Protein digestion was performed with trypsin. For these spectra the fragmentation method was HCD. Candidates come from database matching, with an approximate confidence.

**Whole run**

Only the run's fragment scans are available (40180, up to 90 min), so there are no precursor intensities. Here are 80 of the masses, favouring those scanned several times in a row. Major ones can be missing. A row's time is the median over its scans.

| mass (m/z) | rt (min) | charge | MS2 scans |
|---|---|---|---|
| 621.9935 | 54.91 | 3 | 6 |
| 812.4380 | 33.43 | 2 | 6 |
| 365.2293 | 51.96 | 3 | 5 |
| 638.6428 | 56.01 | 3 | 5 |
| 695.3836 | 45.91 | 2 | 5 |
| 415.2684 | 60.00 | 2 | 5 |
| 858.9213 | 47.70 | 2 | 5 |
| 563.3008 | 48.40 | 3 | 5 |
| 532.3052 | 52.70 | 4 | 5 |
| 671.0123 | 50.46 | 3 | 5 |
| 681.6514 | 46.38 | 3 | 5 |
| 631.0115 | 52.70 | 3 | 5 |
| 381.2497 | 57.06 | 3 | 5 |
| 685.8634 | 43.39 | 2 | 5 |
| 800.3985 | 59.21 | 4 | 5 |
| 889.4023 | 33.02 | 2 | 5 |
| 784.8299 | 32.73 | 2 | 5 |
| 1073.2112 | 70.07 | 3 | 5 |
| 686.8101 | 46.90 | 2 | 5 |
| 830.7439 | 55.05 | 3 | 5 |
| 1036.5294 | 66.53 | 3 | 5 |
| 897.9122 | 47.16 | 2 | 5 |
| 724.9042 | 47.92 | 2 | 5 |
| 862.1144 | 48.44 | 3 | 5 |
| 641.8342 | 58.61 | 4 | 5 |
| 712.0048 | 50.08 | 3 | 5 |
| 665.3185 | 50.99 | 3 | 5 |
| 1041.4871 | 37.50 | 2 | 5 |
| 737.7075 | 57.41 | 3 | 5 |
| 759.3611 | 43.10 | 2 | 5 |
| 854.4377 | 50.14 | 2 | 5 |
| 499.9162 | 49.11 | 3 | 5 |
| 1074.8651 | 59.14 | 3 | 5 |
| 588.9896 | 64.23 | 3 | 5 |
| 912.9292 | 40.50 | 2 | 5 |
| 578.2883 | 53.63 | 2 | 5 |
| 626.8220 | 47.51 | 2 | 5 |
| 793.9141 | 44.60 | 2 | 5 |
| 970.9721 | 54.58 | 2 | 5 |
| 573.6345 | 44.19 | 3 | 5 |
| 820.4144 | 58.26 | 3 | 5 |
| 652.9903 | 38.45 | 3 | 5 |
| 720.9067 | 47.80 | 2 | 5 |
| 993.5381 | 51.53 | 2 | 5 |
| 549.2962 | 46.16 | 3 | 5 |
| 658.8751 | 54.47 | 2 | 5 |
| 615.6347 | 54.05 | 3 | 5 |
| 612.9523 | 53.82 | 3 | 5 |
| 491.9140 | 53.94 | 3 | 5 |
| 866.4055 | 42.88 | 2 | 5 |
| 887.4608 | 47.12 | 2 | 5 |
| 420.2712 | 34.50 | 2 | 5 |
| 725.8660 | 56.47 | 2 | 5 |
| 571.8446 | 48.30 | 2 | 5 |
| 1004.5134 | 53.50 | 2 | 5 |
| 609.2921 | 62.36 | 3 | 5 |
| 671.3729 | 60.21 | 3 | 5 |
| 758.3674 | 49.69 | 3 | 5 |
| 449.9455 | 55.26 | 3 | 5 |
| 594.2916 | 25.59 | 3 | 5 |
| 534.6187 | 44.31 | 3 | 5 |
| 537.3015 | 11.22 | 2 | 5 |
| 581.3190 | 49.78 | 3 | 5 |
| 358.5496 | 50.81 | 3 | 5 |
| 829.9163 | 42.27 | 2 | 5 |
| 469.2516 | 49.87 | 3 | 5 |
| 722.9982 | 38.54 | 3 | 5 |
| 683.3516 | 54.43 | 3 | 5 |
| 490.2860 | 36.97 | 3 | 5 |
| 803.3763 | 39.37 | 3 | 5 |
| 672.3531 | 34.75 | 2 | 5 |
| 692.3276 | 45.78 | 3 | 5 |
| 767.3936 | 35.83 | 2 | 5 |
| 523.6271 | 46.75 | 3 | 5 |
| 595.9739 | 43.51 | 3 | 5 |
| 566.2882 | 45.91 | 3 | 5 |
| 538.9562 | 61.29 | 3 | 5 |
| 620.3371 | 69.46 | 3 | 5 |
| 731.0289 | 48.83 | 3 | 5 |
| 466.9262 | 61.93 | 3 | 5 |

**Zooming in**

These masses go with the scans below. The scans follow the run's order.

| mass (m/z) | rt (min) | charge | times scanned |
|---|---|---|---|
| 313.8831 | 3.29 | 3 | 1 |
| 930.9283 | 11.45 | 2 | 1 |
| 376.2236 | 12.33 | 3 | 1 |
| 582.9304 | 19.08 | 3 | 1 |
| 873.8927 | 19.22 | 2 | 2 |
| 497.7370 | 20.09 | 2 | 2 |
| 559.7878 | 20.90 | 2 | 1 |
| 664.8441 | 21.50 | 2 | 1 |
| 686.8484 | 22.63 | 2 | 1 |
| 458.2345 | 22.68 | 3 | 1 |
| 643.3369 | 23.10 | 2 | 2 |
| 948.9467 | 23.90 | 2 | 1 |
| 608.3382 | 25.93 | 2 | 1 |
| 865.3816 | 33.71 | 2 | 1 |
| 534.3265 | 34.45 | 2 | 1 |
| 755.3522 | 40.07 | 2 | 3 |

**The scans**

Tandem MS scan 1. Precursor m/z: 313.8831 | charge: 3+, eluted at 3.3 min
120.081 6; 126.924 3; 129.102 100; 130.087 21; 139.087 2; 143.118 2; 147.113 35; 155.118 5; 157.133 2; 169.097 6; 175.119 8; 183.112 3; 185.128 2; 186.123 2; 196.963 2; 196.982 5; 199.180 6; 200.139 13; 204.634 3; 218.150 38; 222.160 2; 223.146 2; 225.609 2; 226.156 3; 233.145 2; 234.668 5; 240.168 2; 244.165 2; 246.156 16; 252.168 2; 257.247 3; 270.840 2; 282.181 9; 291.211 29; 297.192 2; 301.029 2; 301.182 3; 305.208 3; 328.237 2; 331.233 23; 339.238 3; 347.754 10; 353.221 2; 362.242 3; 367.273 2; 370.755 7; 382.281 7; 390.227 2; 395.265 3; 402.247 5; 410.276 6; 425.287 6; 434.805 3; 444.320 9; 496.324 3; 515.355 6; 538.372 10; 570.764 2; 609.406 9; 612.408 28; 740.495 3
Candidate sequences:
* AKKPALIAK: 0.99
Labelled peaks:
129.102 → y1-H2O
218.150 → y2
147.113 → y1
612.408 → y6
331.233 → y3
130.087 → y1-NH3
200.139 → b2
444.320 → y4
282.181 → PAL internal
609.406 → b6
370.755 → y7²⁺
425.287 → b4
515.355 → y5
410.276 → KPAL internal
169.097 → PA internal
395.265 → PALI internal
204.634 → b4-NH3²⁺
226.156 → KP internal
305.208 → b6²⁺
362.242 → y7-NH3²⁺
496.324 → b5
183.112 → b2-NH3
434.805 → y8²⁺
157.133 → AL-CO internal
297.192 → KPA internal
185.128 → AL internal
328.237 → b3

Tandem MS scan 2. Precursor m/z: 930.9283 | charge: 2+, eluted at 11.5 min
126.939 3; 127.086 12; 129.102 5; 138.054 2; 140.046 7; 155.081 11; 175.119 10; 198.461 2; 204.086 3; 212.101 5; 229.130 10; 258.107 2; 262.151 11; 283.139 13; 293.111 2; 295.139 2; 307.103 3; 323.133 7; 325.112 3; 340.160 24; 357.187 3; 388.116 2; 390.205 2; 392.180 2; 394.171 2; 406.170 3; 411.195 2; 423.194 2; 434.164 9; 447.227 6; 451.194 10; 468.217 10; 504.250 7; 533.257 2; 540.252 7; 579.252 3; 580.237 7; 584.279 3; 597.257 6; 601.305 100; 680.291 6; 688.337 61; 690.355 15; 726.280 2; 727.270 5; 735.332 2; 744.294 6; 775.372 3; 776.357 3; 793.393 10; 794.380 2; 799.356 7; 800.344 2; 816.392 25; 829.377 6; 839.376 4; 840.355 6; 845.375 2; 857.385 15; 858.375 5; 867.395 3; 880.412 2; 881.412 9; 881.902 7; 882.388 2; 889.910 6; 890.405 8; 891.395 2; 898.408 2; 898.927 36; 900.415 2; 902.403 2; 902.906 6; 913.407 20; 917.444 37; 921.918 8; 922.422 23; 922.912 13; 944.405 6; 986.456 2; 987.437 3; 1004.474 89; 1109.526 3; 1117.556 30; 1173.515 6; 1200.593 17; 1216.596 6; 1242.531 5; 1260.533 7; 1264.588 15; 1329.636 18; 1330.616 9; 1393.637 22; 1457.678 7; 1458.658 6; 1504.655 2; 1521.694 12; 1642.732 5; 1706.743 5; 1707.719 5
Candidate sequences:
* GPGQQEM[Oxidation]ISTQSPGGQSR: 0.99
Labelled peaks:
601.305 → y6
1004.474 → y10
688.337 → y7
917.444 → y9
898.927 → prec-CH4SO²⁺
1117.556 → y11
816.392 → y8
340.160 → b4
922.422 → prec-NH3²⁺
1393.637 → y13
1329.636 → y13-CH4SO
1200.593 → y12-CH4SO
1264.588 → y12
857.385 → b8
283.139 → PGQ internal
1521.694 → y14
127.086 → a2
155.081 → b2
262.151 → y2
451.194 → b5-NH3
175.119 → y1
468.217 → b5
921.918 → prec-H2O²⁺
504.250 → y5
323.133 → b4-NH3
799.356 → y8-NH3
580.237 → b6-NH3
1260.533 → b12
1173.515 → b11
840.355 → b8-NH3
744.294 → b7
447.227 → y4
597.257 → b6
944.405 → b9
727.270 → b7-NH3
212.101 → b3
1242.531 → b12-H2O
1706.743 → y16
839.376 → b8-H2O
987.437 → y10-NH3
584.279 → y6-NH3
579.252 → b6-H2O
390.205 → y3
986.456 → y10-H2O
258.107 → QE internal
411.195 → PGQQ internal
900.415 → y9-NH3
902.403 → y17²⁺
1504.655 → y14-NH3
845.375 → y16-NH3²⁺
880.412 → b9-CH4SO
726.280 → b7-H2O

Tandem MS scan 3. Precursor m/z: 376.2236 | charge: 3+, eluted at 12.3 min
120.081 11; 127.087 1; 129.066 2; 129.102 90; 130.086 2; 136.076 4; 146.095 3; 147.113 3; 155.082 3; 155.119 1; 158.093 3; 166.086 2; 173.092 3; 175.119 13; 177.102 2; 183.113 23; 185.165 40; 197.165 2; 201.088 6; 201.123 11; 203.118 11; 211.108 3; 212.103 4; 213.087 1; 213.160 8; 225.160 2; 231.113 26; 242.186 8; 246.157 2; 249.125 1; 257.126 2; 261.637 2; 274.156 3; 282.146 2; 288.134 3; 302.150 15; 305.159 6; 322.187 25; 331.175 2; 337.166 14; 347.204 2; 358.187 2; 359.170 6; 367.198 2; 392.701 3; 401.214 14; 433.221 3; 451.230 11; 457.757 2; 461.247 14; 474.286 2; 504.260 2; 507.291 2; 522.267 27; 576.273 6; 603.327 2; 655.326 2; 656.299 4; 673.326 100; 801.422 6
Candidate sequences:
* LVLKPDNTAR: 0.99
Labelled peaks:
673.326 → y6
185.165 → a2
401.214 → y7²⁺
337.166 → y6²⁺
461.247 → y4
175.119 → y1
242.186 → LK internal
213.160 → b2
801.422 → y7
576.273 → y5
656.299 → y6-NH3
155.082 → TA-H2O internal
392.701 → y7-NH3²⁺
173.092 → TA internal
158.093 → y1-NH3
246.157 → y2
457.757 → y8²⁺
507.291 → y9²⁺
347.204 → y3
213.087 → PD internal

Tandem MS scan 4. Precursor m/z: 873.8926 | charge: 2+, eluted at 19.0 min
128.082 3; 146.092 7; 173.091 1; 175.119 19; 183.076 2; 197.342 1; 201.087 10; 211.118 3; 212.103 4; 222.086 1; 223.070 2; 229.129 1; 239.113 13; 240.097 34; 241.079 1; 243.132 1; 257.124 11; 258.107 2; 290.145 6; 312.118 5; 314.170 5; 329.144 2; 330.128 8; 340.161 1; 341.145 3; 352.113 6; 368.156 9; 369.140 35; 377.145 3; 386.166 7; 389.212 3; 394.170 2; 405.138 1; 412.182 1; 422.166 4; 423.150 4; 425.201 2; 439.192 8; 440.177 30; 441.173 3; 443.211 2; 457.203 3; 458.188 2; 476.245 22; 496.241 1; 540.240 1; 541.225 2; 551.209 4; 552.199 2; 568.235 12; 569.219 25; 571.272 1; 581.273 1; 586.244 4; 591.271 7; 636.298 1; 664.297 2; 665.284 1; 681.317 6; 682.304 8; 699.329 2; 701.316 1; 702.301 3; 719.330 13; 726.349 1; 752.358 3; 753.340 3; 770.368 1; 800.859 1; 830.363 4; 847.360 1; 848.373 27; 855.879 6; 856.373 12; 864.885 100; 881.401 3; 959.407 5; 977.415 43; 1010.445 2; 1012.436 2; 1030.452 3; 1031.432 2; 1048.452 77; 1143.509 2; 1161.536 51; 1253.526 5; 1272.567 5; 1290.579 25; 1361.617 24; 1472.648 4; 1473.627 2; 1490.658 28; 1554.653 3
Candidate sequences:
* QQEAELAEEQDSVDR: 0.99
Labelled peaks:
864.885 → prec-H2O²⁺
1048.452 → y9
1161.536 → y10
977.415 → y8
369.140 → b3-NH3
240.097 → b2-NH3
440.177 → b4-NH3
1490.658 → y13
848.373 → y7
1290.579 → y11
569.219 → b5-NH3
1361.617 → y12
476.245 → y4
175.119 → y1
719.330 → y6
239.113 → b2-H2O
568.235 → b5-H2O
257.124 → b2
201.087 → EA internal
368.156 → b3-H2O
682.304 → b6-NH3
330.128 → EAE internal
439.192 → b4-H2O
591.271 → y5
386.166 → b3
290.145 → y2
681.317 → y12²⁺
312.118 → EAE-H2O internal
959.407 → y8-H2O
1272.567 → y11-H2O
1253.526 → b11-H2O
314.170 → AEL internal
1472.648 → y13-H2O
586.244 → b5
830.363 → y7-H2O
753.340 → b7-NH3
389.212 → y3
752.358 → b7-H2O
881.401 → b8-H2O
702.301 → y6-NH3
1554.653 → b14-H2O
457.203 → b4
183.076 → EA-H2O internal
1031.432 → y9-NH3
443.211 → EAEL internal
699.329 → b6
258.107 → QE internal
1010.445 → b9-H2O
1473.627 → y13-NH3
329.144 → QEA internal
458.188 → QEAE internal
800.859 → y14-H2O²⁺
770.368 → b7
229.129 → a2
581.273 → y10²⁺
701.316 → y6-H2O
243.132 → EL internal
173.091 → EA-CO internal

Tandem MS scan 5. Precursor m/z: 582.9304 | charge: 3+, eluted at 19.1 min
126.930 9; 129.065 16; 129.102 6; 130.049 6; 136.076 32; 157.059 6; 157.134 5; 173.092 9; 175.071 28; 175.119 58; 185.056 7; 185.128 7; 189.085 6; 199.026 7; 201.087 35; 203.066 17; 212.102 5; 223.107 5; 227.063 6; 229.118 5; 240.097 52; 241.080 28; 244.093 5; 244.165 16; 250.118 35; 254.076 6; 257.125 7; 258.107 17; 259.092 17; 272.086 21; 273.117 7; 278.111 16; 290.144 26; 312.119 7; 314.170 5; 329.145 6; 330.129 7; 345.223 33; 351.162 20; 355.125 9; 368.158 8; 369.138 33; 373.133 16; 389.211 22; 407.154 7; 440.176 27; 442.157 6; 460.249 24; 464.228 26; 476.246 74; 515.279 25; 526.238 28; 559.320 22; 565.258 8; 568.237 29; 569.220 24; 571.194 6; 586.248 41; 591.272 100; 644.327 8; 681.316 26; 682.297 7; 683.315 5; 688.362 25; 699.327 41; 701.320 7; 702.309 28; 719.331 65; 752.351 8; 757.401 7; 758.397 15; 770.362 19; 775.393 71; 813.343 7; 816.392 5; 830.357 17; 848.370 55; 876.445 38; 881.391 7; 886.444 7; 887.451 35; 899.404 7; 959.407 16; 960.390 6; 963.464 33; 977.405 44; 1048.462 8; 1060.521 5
The same neutral mass as scan 4, at another charge and at about the same time. Recurring here: that scan's y3, y4, y5, y6, y7, y8, y9 and y12²⁺.
Candidate sequences:
* QQEAELAEEQDSVDR: 0.99
Labelled peaks:
591.272 → y5
476.246 → y4
719.331 → y6
175.119 → y1
848.370 → y7
240.097 → b2-NH3
977.405 → y8
699.327 → b6
586.248 → b5
201.087 → EA internal
369.138 → b3-NH3
568.237 → b5-H2O
702.309 → y6-NH3
175.071 → DS-CO internal
241.080 → EE-H2O internal
440.176 → b4-NH3
290.144 → y2
681.316 → y12²⁺
569.220 → b5-NH3
389.211 → y3
351.162 → y6-H2O²⁺
770.362 → b7
203.066 → DS internal
258.107 → QE internal
830.357 → y7-H2O
259.092 → EE internal
959.407 → y8-H2O
373.133 → EQD internal
355.125 → EQD-H2O internal
173.092 → EA-CO internal
1048.462 → y9
752.351 → b7-H2O
368.158 → b3-H2O
330.129 → EAE internal
899.404 → b8
185.056 → DS-H2O internal
185.128 → LA internal
701.320 → y6-H2O
312.119 → EAE-H2O internal
881.391 → b8-H2O
273.117 → y2-NH3
682.297 → b6-NH3
257.125 → b2
960.390 → y8-NH3
329.145 → QEA internal
244.093 → QD internal
157.134 → LA-CO internal
314.170 → AEL internal

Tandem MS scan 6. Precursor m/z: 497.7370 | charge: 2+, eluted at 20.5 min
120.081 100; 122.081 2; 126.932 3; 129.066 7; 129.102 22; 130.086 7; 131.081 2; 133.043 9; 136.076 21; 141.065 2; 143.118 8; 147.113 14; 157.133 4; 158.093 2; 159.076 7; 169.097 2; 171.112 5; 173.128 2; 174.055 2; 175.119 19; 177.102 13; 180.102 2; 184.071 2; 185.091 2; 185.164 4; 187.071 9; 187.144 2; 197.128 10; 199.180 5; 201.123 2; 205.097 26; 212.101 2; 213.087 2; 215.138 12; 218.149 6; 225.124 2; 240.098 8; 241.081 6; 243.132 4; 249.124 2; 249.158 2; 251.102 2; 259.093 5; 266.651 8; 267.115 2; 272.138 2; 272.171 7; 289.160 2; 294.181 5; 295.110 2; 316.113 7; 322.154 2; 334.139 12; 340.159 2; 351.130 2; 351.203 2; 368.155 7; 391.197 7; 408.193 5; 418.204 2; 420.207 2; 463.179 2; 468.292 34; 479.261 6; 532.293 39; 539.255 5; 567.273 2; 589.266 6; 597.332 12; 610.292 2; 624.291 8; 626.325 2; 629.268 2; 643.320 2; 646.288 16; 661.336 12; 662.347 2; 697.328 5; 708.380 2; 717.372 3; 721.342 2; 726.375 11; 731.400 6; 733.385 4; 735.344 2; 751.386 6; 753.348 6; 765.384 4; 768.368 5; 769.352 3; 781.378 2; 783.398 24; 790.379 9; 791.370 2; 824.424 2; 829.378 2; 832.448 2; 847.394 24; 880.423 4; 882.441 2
Candidate sequences:
* FGEEPLM[Oxidation]R: 0.99
Labelled peaks:
120.081 → imm(F)
532.293 → y4
468.292 → y4-CH4SO
205.097 → b2
847.394 → y7
783.398 → y7-CH4SO
175.119 → y1
177.102 → a2
597.332 → y5-CH4SO
334.139 → b3
661.336 → y5
726.375 → y6-CH4SO
790.379 → y6
266.651 → y4²⁺
316.113 → GEE internal
322.154 → y2
829.378 → y7-H2O
158.093 → y1-NH3
418.204 → y3-NH3
463.179 → b4
643.320 → y5-H2O

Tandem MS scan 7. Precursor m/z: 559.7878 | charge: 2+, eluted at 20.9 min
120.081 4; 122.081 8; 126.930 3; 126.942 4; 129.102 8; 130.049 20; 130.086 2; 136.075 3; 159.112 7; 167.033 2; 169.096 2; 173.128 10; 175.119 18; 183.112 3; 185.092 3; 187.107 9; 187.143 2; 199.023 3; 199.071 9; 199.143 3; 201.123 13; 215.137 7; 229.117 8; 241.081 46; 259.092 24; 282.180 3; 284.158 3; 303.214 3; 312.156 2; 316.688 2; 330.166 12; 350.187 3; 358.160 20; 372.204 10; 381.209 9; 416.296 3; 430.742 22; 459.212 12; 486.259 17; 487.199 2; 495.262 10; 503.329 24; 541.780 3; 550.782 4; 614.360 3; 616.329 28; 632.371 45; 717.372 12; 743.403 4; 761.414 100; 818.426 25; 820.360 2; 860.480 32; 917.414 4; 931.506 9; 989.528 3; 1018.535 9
Candidate sequences:
* [Acetyl]-SEVEESLKR: 0.99
Labelled peaks:
761.414 → y6
241.081 → b2-H2O
632.371 → y5
860.480 → y7
259.092 → b2
503.329 → y4
430.742 → y7²⁺
358.160 → b3
130.049 → b1
175.119 → y1
486.259 → y8-H2O²⁺
201.123 → SL internal
330.166 → a3
495.262 → y8²⁺
173.128 → SL-CO internal
372.204 → y6-H2O²⁺
381.209 → y6²⁺
229.117 → EV internal
743.403 → y6-H2O
550.782 → prec-H2O²⁺
989.528 → y8
183.112 → SL-H2O internal
416.296 → y3
614.360 → y5-H2O
303.214 → y2
487.199 → b4
316.688 → y5²⁺
Probably mixed in: VSITTPSGEVK, 2+, precursor 559.31. Ions: b2 187.107, y6 616.329, y7 717.372, y8 818.426, y9 931.506, y10 1018.535

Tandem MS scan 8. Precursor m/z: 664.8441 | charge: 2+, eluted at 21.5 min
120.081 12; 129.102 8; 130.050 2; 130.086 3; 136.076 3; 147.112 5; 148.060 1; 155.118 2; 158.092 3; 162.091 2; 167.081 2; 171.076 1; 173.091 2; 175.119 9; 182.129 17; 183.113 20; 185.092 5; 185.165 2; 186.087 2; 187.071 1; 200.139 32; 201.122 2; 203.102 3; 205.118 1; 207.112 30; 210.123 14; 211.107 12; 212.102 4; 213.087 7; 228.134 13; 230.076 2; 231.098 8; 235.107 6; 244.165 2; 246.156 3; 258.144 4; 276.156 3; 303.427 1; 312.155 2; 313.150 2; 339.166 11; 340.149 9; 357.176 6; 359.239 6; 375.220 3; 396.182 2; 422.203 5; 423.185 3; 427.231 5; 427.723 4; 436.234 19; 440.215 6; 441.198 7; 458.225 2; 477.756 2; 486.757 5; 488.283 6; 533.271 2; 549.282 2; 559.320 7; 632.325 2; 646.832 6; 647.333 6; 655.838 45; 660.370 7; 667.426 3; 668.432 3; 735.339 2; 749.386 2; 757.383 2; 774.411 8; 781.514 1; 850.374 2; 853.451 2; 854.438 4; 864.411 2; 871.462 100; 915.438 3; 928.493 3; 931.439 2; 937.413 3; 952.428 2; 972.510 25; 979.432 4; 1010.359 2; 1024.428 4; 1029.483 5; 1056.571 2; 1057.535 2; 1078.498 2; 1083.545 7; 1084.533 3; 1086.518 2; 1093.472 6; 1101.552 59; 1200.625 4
Candidate sequences:
* QVETPNTAELAR: 0.99
Labelled peaks:
871.462 → y8
1101.552 → y10
655.838 → prec-H2O²⁺
200.139 → a2
972.510 → y9
436.234 → y8²⁺
210.123 → b2-H2O
228.134 → b2
211.107 → b2-NH3
339.166 → b3-H2O
340.149 → b3-NH3
175.119 → y1
774.411 → y7
231.098 → ET internal
441.198 → b4-NH3
213.087 → ET-H2O internal
660.370 → y6
559.320 → y5
440.215 → b4-H2O
359.239 → y3
357.176 → b3
488.283 → y4
427.231 → y8-H2O²⁺
486.757 → y9²⁺
854.438 → y8-NH3
1200.625 → y11
212.102 → PN internal
427.723 → y8-NH3²⁺
203.102 → ET-CO internal
246.156 → y2
158.092 → y1-NH3
1084.533 → y10-NH3
173.091 → TA internal
458.225 → b4
313.150 → TPN internal
757.383 → y7-NH3
952.428 → b9-H2O
853.451 → y8-H2O
477.756 → y9-H2O²⁺

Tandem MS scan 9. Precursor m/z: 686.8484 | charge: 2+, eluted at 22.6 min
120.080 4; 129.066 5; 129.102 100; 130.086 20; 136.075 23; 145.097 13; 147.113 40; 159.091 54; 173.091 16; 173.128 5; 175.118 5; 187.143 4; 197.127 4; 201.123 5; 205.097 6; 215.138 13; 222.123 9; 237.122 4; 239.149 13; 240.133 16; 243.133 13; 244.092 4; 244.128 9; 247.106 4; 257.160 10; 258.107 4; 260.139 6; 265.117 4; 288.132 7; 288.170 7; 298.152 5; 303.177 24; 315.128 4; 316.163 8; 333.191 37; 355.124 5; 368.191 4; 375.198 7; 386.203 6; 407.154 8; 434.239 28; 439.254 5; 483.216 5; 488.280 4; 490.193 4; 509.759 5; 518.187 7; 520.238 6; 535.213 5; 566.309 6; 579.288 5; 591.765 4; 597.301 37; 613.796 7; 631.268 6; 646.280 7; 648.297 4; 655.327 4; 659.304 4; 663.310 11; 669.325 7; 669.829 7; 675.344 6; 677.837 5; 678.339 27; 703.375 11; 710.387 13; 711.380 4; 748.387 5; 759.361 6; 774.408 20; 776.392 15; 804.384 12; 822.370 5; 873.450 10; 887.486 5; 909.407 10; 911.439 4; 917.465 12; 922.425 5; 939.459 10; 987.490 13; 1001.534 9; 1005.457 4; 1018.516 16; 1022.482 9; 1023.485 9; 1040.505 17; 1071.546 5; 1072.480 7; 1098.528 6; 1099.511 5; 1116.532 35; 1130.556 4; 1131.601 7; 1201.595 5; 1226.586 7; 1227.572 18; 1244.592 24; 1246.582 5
Candidate sequences:
* KQENYIYTWK: 0.99
Labelled peaks:
129.102 → y1-H2O
159.091 → imm(W)
147.113 → y1
333.191 → y2
597.301 → y4
1116.532 → y8
434.239 → y3
678.339 → prec-NH3²⁺
1244.592 → y9
136.075 → imm(Y)
130.086 → y1-NH3
1227.572 → y9-NH3
1040.505 → b8
240.133 → b2-NH3
776.392 → b6
987.490 → y7
239.149 → b2-H2O
710.387 → y5
663.310 → b5
873.450 → y6
939.459 → b7
257.160 → b2
1023.485 → b8-NH3
1022.482 → b8-H2O
316.163 → y2-NH3
407.154 → ENY internal
288.132 → TW internal
1226.586 → b9
613.796 → b9²⁺
646.280 → b5-NH3
1098.528 → y8-H2O
260.139 → TW-CO internal
759.361 → b6-NH3
520.238 → ENYI internal
386.203 → b3
677.837 → prec-H2O²⁺
1099.511 → y8-NH3
535.213 → QENY internal
483.216 → b4-NH3
579.288 → y4-H2O
922.425 → b7-NH3
265.117 → YT internal
258.107 → QE internal
237.122 → YT-CO internal
244.092 → EN internal
368.191 → b3-H2O
247.106 → YT-H2O internal

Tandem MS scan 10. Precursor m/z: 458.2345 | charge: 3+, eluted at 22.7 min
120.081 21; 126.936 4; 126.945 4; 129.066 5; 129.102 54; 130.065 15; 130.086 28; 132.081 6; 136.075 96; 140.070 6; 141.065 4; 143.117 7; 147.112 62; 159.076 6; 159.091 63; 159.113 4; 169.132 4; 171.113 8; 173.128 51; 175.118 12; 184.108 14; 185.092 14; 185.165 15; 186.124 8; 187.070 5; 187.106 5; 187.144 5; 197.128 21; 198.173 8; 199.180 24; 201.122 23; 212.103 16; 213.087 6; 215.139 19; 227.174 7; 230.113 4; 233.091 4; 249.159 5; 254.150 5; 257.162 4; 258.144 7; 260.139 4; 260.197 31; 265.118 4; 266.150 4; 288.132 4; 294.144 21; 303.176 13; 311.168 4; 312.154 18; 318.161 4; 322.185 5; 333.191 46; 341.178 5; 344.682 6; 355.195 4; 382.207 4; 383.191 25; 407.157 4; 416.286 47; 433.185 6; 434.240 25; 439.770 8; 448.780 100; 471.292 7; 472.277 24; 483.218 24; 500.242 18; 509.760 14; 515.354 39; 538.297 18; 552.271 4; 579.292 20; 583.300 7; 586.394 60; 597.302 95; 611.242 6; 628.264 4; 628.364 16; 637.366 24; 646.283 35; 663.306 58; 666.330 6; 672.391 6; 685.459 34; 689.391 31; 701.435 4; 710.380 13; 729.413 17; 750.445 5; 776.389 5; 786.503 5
The same neutral mass as scan 9, in a different charge state and at about the same time. Recurring here: that scan's b2, b5, b6, y1, y2, y3, y4 and y5.
Candidate sequences:
* KQENYIYTWK: 0.99
Labelled peaks:
136.075 → imm(Y)
597.302 → y4
159.091 → imm(W)
147.112 → y1
663.306 → b5
129.102 → y1-H2O
333.191 → y2
646.283 → b5-NH3
130.086 → y1-NH3
434.240 → y3
483.218 → b4-NH3
120.081 → b2-H2O²⁺
579.292 → y4-H2O
500.242 → b4
185.092 → b3-NH3²⁺
710.380 → y5
776.389 → b6
407.157 → ENY internal
257.162 → b2

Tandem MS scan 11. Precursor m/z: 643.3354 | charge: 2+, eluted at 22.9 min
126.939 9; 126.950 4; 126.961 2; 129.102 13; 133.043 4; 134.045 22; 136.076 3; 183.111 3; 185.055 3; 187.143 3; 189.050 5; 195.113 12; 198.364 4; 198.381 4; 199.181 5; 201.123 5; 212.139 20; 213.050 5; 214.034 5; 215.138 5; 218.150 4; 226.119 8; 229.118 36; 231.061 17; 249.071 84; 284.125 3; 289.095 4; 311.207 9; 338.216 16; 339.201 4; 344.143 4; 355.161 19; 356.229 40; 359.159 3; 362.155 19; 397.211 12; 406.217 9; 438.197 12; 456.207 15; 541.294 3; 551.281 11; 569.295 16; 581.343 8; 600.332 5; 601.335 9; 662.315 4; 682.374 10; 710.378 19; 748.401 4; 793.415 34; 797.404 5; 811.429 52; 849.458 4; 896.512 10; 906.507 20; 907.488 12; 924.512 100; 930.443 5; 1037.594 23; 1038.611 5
Candidate sequences:
* KVQPQETIIDD: 0.99
Labelled peaks:
924.512 → b8
249.071 → y2
811.429 → b7
356.229 → b3
229.118 → ID internal
793.415 → b7-H2O
1037.594 → b9
134.045 → y1
906.507 → b8-H2O
362.155 → y3
355.161 → PQE internal
710.378 → b6
231.061 → y2-H2O
338.216 → b3-H2O
569.295 → PQETI internal
456.207 → PQET internal
397.211 → b7-H2O²⁺
907.488 → b8-NH3
682.374 → PQETII internal
896.512 → a8
406.217 → b7²⁺
226.119 → QP internal
581.343 → b5
215.138 → TI internal
930.443 → y8
201.123 → ID-CO internal
344.143 → y3-H2O
339.201 → b3-NH3
187.143 → TI-CO internal

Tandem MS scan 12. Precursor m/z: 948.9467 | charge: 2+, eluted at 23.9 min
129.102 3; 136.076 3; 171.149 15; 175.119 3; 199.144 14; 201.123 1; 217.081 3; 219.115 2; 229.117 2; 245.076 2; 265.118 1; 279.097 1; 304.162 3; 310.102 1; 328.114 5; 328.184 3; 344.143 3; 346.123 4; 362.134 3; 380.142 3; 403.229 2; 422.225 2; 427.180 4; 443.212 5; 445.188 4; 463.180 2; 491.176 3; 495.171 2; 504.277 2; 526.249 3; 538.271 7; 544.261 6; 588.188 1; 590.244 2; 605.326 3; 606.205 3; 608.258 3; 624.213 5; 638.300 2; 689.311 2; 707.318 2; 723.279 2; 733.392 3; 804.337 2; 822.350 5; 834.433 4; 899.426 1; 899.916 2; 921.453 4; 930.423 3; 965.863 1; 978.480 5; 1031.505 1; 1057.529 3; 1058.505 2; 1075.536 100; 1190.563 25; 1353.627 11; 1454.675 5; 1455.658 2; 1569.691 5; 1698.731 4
Candidate sequences:
* VVEDTYDPGSTQTTVER: 0.99
Labelled peaks:
1075.536 → y10
1190.563 → y11
171.149 → a2
199.144 → b2
1353.627 → y12
538.271 → y10²⁺
544.261 → b5
978.480 → y9
1569.691 → y14
822.350 → b7
328.114 → EDT-H2O internal
1454.675 → y13
443.212 → b4
346.123 → EDT internal
1698.731 → y15
834.433 → y7
921.453 → y8
380.142 → DTY internal
304.162 → y2
526.249 → b5-H2O
328.184 → b3
175.119 → y1
136.076 → imm(Y)
217.081 → DT internal
344.143 → VED internal
1057.529 → y10-H2O
733.392 → y6
605.326 → y5
362.134 → DTY-H2O internal
495.171 → DTYD internal
504.277 → y4
804.337 → b7-H2O
689.311 → b6-H2O
1058.505 → y10-NH3
229.117 → VE internal
403.229 → y3
245.076 → ED internal
707.318 → b6
265.118 → TY internal
279.097 → YD internal
201.123 → TV internal

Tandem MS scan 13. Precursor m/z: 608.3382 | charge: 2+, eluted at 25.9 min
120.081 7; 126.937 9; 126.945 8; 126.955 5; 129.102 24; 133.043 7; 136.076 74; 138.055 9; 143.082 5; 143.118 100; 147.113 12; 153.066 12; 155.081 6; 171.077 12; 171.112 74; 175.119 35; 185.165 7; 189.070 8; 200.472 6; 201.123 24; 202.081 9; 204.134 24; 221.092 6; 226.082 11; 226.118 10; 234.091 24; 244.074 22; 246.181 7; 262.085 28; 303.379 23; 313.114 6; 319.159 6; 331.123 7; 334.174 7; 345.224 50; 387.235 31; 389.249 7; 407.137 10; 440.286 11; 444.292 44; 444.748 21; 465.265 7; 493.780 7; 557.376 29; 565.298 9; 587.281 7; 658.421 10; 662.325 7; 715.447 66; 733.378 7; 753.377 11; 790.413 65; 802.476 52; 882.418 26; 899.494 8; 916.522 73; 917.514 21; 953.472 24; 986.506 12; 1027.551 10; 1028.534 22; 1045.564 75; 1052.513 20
Candidate sequences:
* AVENSGTIVGIR: 0.99
Labelled peaks:
143.118 → a2
1045.564 → y10
171.112 → b2
916.522 → y9
715.447 → y7
802.476 → y8
345.224 → y3
444.292 → y4
175.119 → y1
557.376 → y5
1028.534 → y10-NH3
658.421 → y6
1027.551 → y10-H2O
202.081 → NS internal
899.494 → y9-NH3
331.123 → ENS internal
313.114 → ENS-H2O internal
Probably mixed in: C[Carbamidomethyl]TYPQFVDGK, 2+, precursor 607.78. Ions: y1 147.113, y2 204.134, b2 262.085, y3 319.159, y5 565.298, y7 790.413, y8 953.472

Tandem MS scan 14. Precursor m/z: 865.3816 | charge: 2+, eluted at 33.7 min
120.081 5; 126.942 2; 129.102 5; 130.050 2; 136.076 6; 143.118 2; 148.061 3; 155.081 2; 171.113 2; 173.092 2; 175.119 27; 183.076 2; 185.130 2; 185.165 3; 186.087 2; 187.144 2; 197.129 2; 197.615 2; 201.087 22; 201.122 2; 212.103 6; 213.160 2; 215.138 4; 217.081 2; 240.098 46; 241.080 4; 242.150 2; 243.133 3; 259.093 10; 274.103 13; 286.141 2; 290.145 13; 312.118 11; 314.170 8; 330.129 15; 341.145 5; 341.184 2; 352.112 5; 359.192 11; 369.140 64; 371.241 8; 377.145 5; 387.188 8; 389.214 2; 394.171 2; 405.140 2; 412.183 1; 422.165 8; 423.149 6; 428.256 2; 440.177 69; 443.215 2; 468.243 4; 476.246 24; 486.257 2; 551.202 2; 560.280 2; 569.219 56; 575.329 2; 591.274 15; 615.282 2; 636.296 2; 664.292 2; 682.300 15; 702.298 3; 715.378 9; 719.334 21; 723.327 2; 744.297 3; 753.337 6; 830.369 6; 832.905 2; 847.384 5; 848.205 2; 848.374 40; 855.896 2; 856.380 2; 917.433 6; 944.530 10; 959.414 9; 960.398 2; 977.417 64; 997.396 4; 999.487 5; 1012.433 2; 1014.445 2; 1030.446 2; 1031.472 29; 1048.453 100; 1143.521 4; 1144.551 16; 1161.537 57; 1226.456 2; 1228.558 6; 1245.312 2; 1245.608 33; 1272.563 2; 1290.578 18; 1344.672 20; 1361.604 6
Against scan 5, the neutral mass is about 17.02 Da lighter. The peaks in common include that scan's y2, y3, y4, y5, y6, y7, y8 and y9. Shifted by that mass: scan 5's b2 to 240.098, b5 to 569.219, b6 to 682.300, b7 to 753.337.
Candidate sequences:
* [Gln->pyro-Glu]-QQEAELAEEQDSVDR: 0.99
Labelled peaks:
1048.453 → y9
440.177 → b4
369.140 → b3
977.417 → y8
1161.537 → y10
569.219 → b5
240.098 → b2
848.374 → y7
175.119 → y1
476.246 → y4
201.087 → EA internal
719.334 → y6
1290.578 → y11
330.129 → EAE internal
591.274 → y5
682.300 → b6
290.145 → y2
312.118 → EAE-H2O internal
259.093 → EE internal
959.414 → y8-H2O
314.170 → AEL internal
422.165 → b4-H2O
830.369 → y7-H2O
753.337 → b7
1361.604 → y12
423.149 → b4-NH3
212.103 → a2
352.112 → b3-NH3
341.145 → a3
215.138 → EL-CO internal
1143.521 → y10-H2O
241.080 → EE-H2O internal
243.133 → EL internal
702.298 → y6-NH3
183.076 → EA-H2O internal
1272.563 → y11-H2O
389.214 → y3
664.292 → b6-H2O
1030.446 → y9-H2O
960.398 → y8-NH3
443.215 → EAEL internal
856.380 → prec-H2O²⁺
185.130 → LA internal
173.092 → EA-CO internal
412.183 → a4

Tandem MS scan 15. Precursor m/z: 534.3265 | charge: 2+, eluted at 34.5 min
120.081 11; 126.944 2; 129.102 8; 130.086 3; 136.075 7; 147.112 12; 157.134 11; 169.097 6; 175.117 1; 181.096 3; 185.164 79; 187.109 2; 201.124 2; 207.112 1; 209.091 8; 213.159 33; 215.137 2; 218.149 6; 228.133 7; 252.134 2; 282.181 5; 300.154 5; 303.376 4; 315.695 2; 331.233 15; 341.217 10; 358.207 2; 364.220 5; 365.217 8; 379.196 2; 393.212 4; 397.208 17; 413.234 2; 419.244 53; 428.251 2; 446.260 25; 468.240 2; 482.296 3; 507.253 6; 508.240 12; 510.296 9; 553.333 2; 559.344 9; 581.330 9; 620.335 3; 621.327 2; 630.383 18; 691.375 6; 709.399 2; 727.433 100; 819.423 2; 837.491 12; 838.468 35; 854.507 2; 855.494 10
Candidate sequences:
* LVQPAIDLAK: 0.99
Labelled peaks:
727.433 → y7
185.164 → a2
419.244 → y8-H2O²⁺
838.468 → y8-NH3
213.159 → b2
446.260 → y4
630.383 → y6
397.208 → PAID internal
331.233 → y3
147.112 → y1
341.217 → b3
855.494 → y8
559.344 → y5
581.330 → PAIDLA internal
129.102 → y1-H2O
228.133 → VQ internal
218.149 → y2
169.097 → PA internal
364.220 → y7²⁺
300.154 → AID internal
282.181 → PAI internal
130.086 → y1-NH3
428.251 → y8²⁺
201.124 → y2-NH3
315.695 → y6²⁺

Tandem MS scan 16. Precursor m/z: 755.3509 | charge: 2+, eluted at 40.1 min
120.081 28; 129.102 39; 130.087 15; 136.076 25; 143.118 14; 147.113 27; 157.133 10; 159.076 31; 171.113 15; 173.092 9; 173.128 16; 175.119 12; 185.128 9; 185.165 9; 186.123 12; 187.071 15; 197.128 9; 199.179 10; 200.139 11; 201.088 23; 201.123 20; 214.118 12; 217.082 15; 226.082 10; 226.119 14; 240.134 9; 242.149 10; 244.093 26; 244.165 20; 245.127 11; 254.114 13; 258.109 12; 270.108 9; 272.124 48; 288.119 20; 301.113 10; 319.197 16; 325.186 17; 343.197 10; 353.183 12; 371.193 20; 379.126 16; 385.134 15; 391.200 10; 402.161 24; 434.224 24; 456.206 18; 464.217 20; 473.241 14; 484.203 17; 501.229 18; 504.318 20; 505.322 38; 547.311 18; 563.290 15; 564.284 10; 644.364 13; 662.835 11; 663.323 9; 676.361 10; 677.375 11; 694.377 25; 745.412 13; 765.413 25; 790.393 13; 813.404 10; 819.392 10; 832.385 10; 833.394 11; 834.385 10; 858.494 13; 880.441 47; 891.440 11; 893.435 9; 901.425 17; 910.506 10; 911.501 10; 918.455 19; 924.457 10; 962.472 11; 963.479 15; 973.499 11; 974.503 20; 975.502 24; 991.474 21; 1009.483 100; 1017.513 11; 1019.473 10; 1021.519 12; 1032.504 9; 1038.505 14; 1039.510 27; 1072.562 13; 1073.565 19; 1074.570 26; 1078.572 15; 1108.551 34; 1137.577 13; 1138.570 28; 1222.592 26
Candidate sequences:
* TGENVEDAFLDTAK: 0.90
Labelled peaks:
1009.483 → y9
880.441 → y8
129.102 → y1-H2O
1108.551 → y10
159.076 → b2
120.081 → imm(F)
147.113 → y1
1222.592 → y11
765.413 → y7
694.377 → y6
402.161 → b4
434.224 → y4
991.474 → y9-H2O
288.119 → b3
201.123 → y2-NH3
501.229 → b5
547.311 → y5
484.203 → b5-NH3
319.197 → y3
130.087 → y1-NH3
385.134 → b4-NH3
200.139 → y2-H2O
301.113 → GEN internal
676.361 → y6-H2O
270.108 → b3-H2O
Probably mixed in: EAAVVDM[Oxidation]VLATM[Oxidation]PK, 2+, precursor 753.88. Ions: b2 201.088, y2 244.165, b3 272.124, b4 371.193, y3 391.200, y5 563.290

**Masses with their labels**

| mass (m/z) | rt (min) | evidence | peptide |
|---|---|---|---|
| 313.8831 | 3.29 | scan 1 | AKKPALIAK |
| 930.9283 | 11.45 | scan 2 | GPGQQEM[Oxidation]ISTQSPGGQSR |
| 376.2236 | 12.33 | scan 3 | LVLKPDNTAR |
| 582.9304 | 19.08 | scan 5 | QQEAELAEEQDSVDR |
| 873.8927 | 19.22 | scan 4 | QQEAELAEEQDSVDR |
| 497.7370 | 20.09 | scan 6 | FGEEPLM[Oxidation]R |
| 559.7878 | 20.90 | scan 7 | [Acetyl]-SEVEESLKR |
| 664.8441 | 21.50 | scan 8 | QVETPNTAELAR |
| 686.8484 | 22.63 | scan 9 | KQENYIYTWK |
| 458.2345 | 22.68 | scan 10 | KQENYIYTWK |
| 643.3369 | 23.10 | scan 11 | KVQPQETIIDD |
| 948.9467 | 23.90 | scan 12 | VVEDTYDPGSTQTTVER |
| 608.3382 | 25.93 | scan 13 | AVENSGTIVGIR |
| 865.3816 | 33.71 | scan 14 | [Gln->pyro-Glu]-QQEAELAEEQDSVDR |
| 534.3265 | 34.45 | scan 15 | LVQPAIDLAK |
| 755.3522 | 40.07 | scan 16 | TGENVEDAFLDTAK |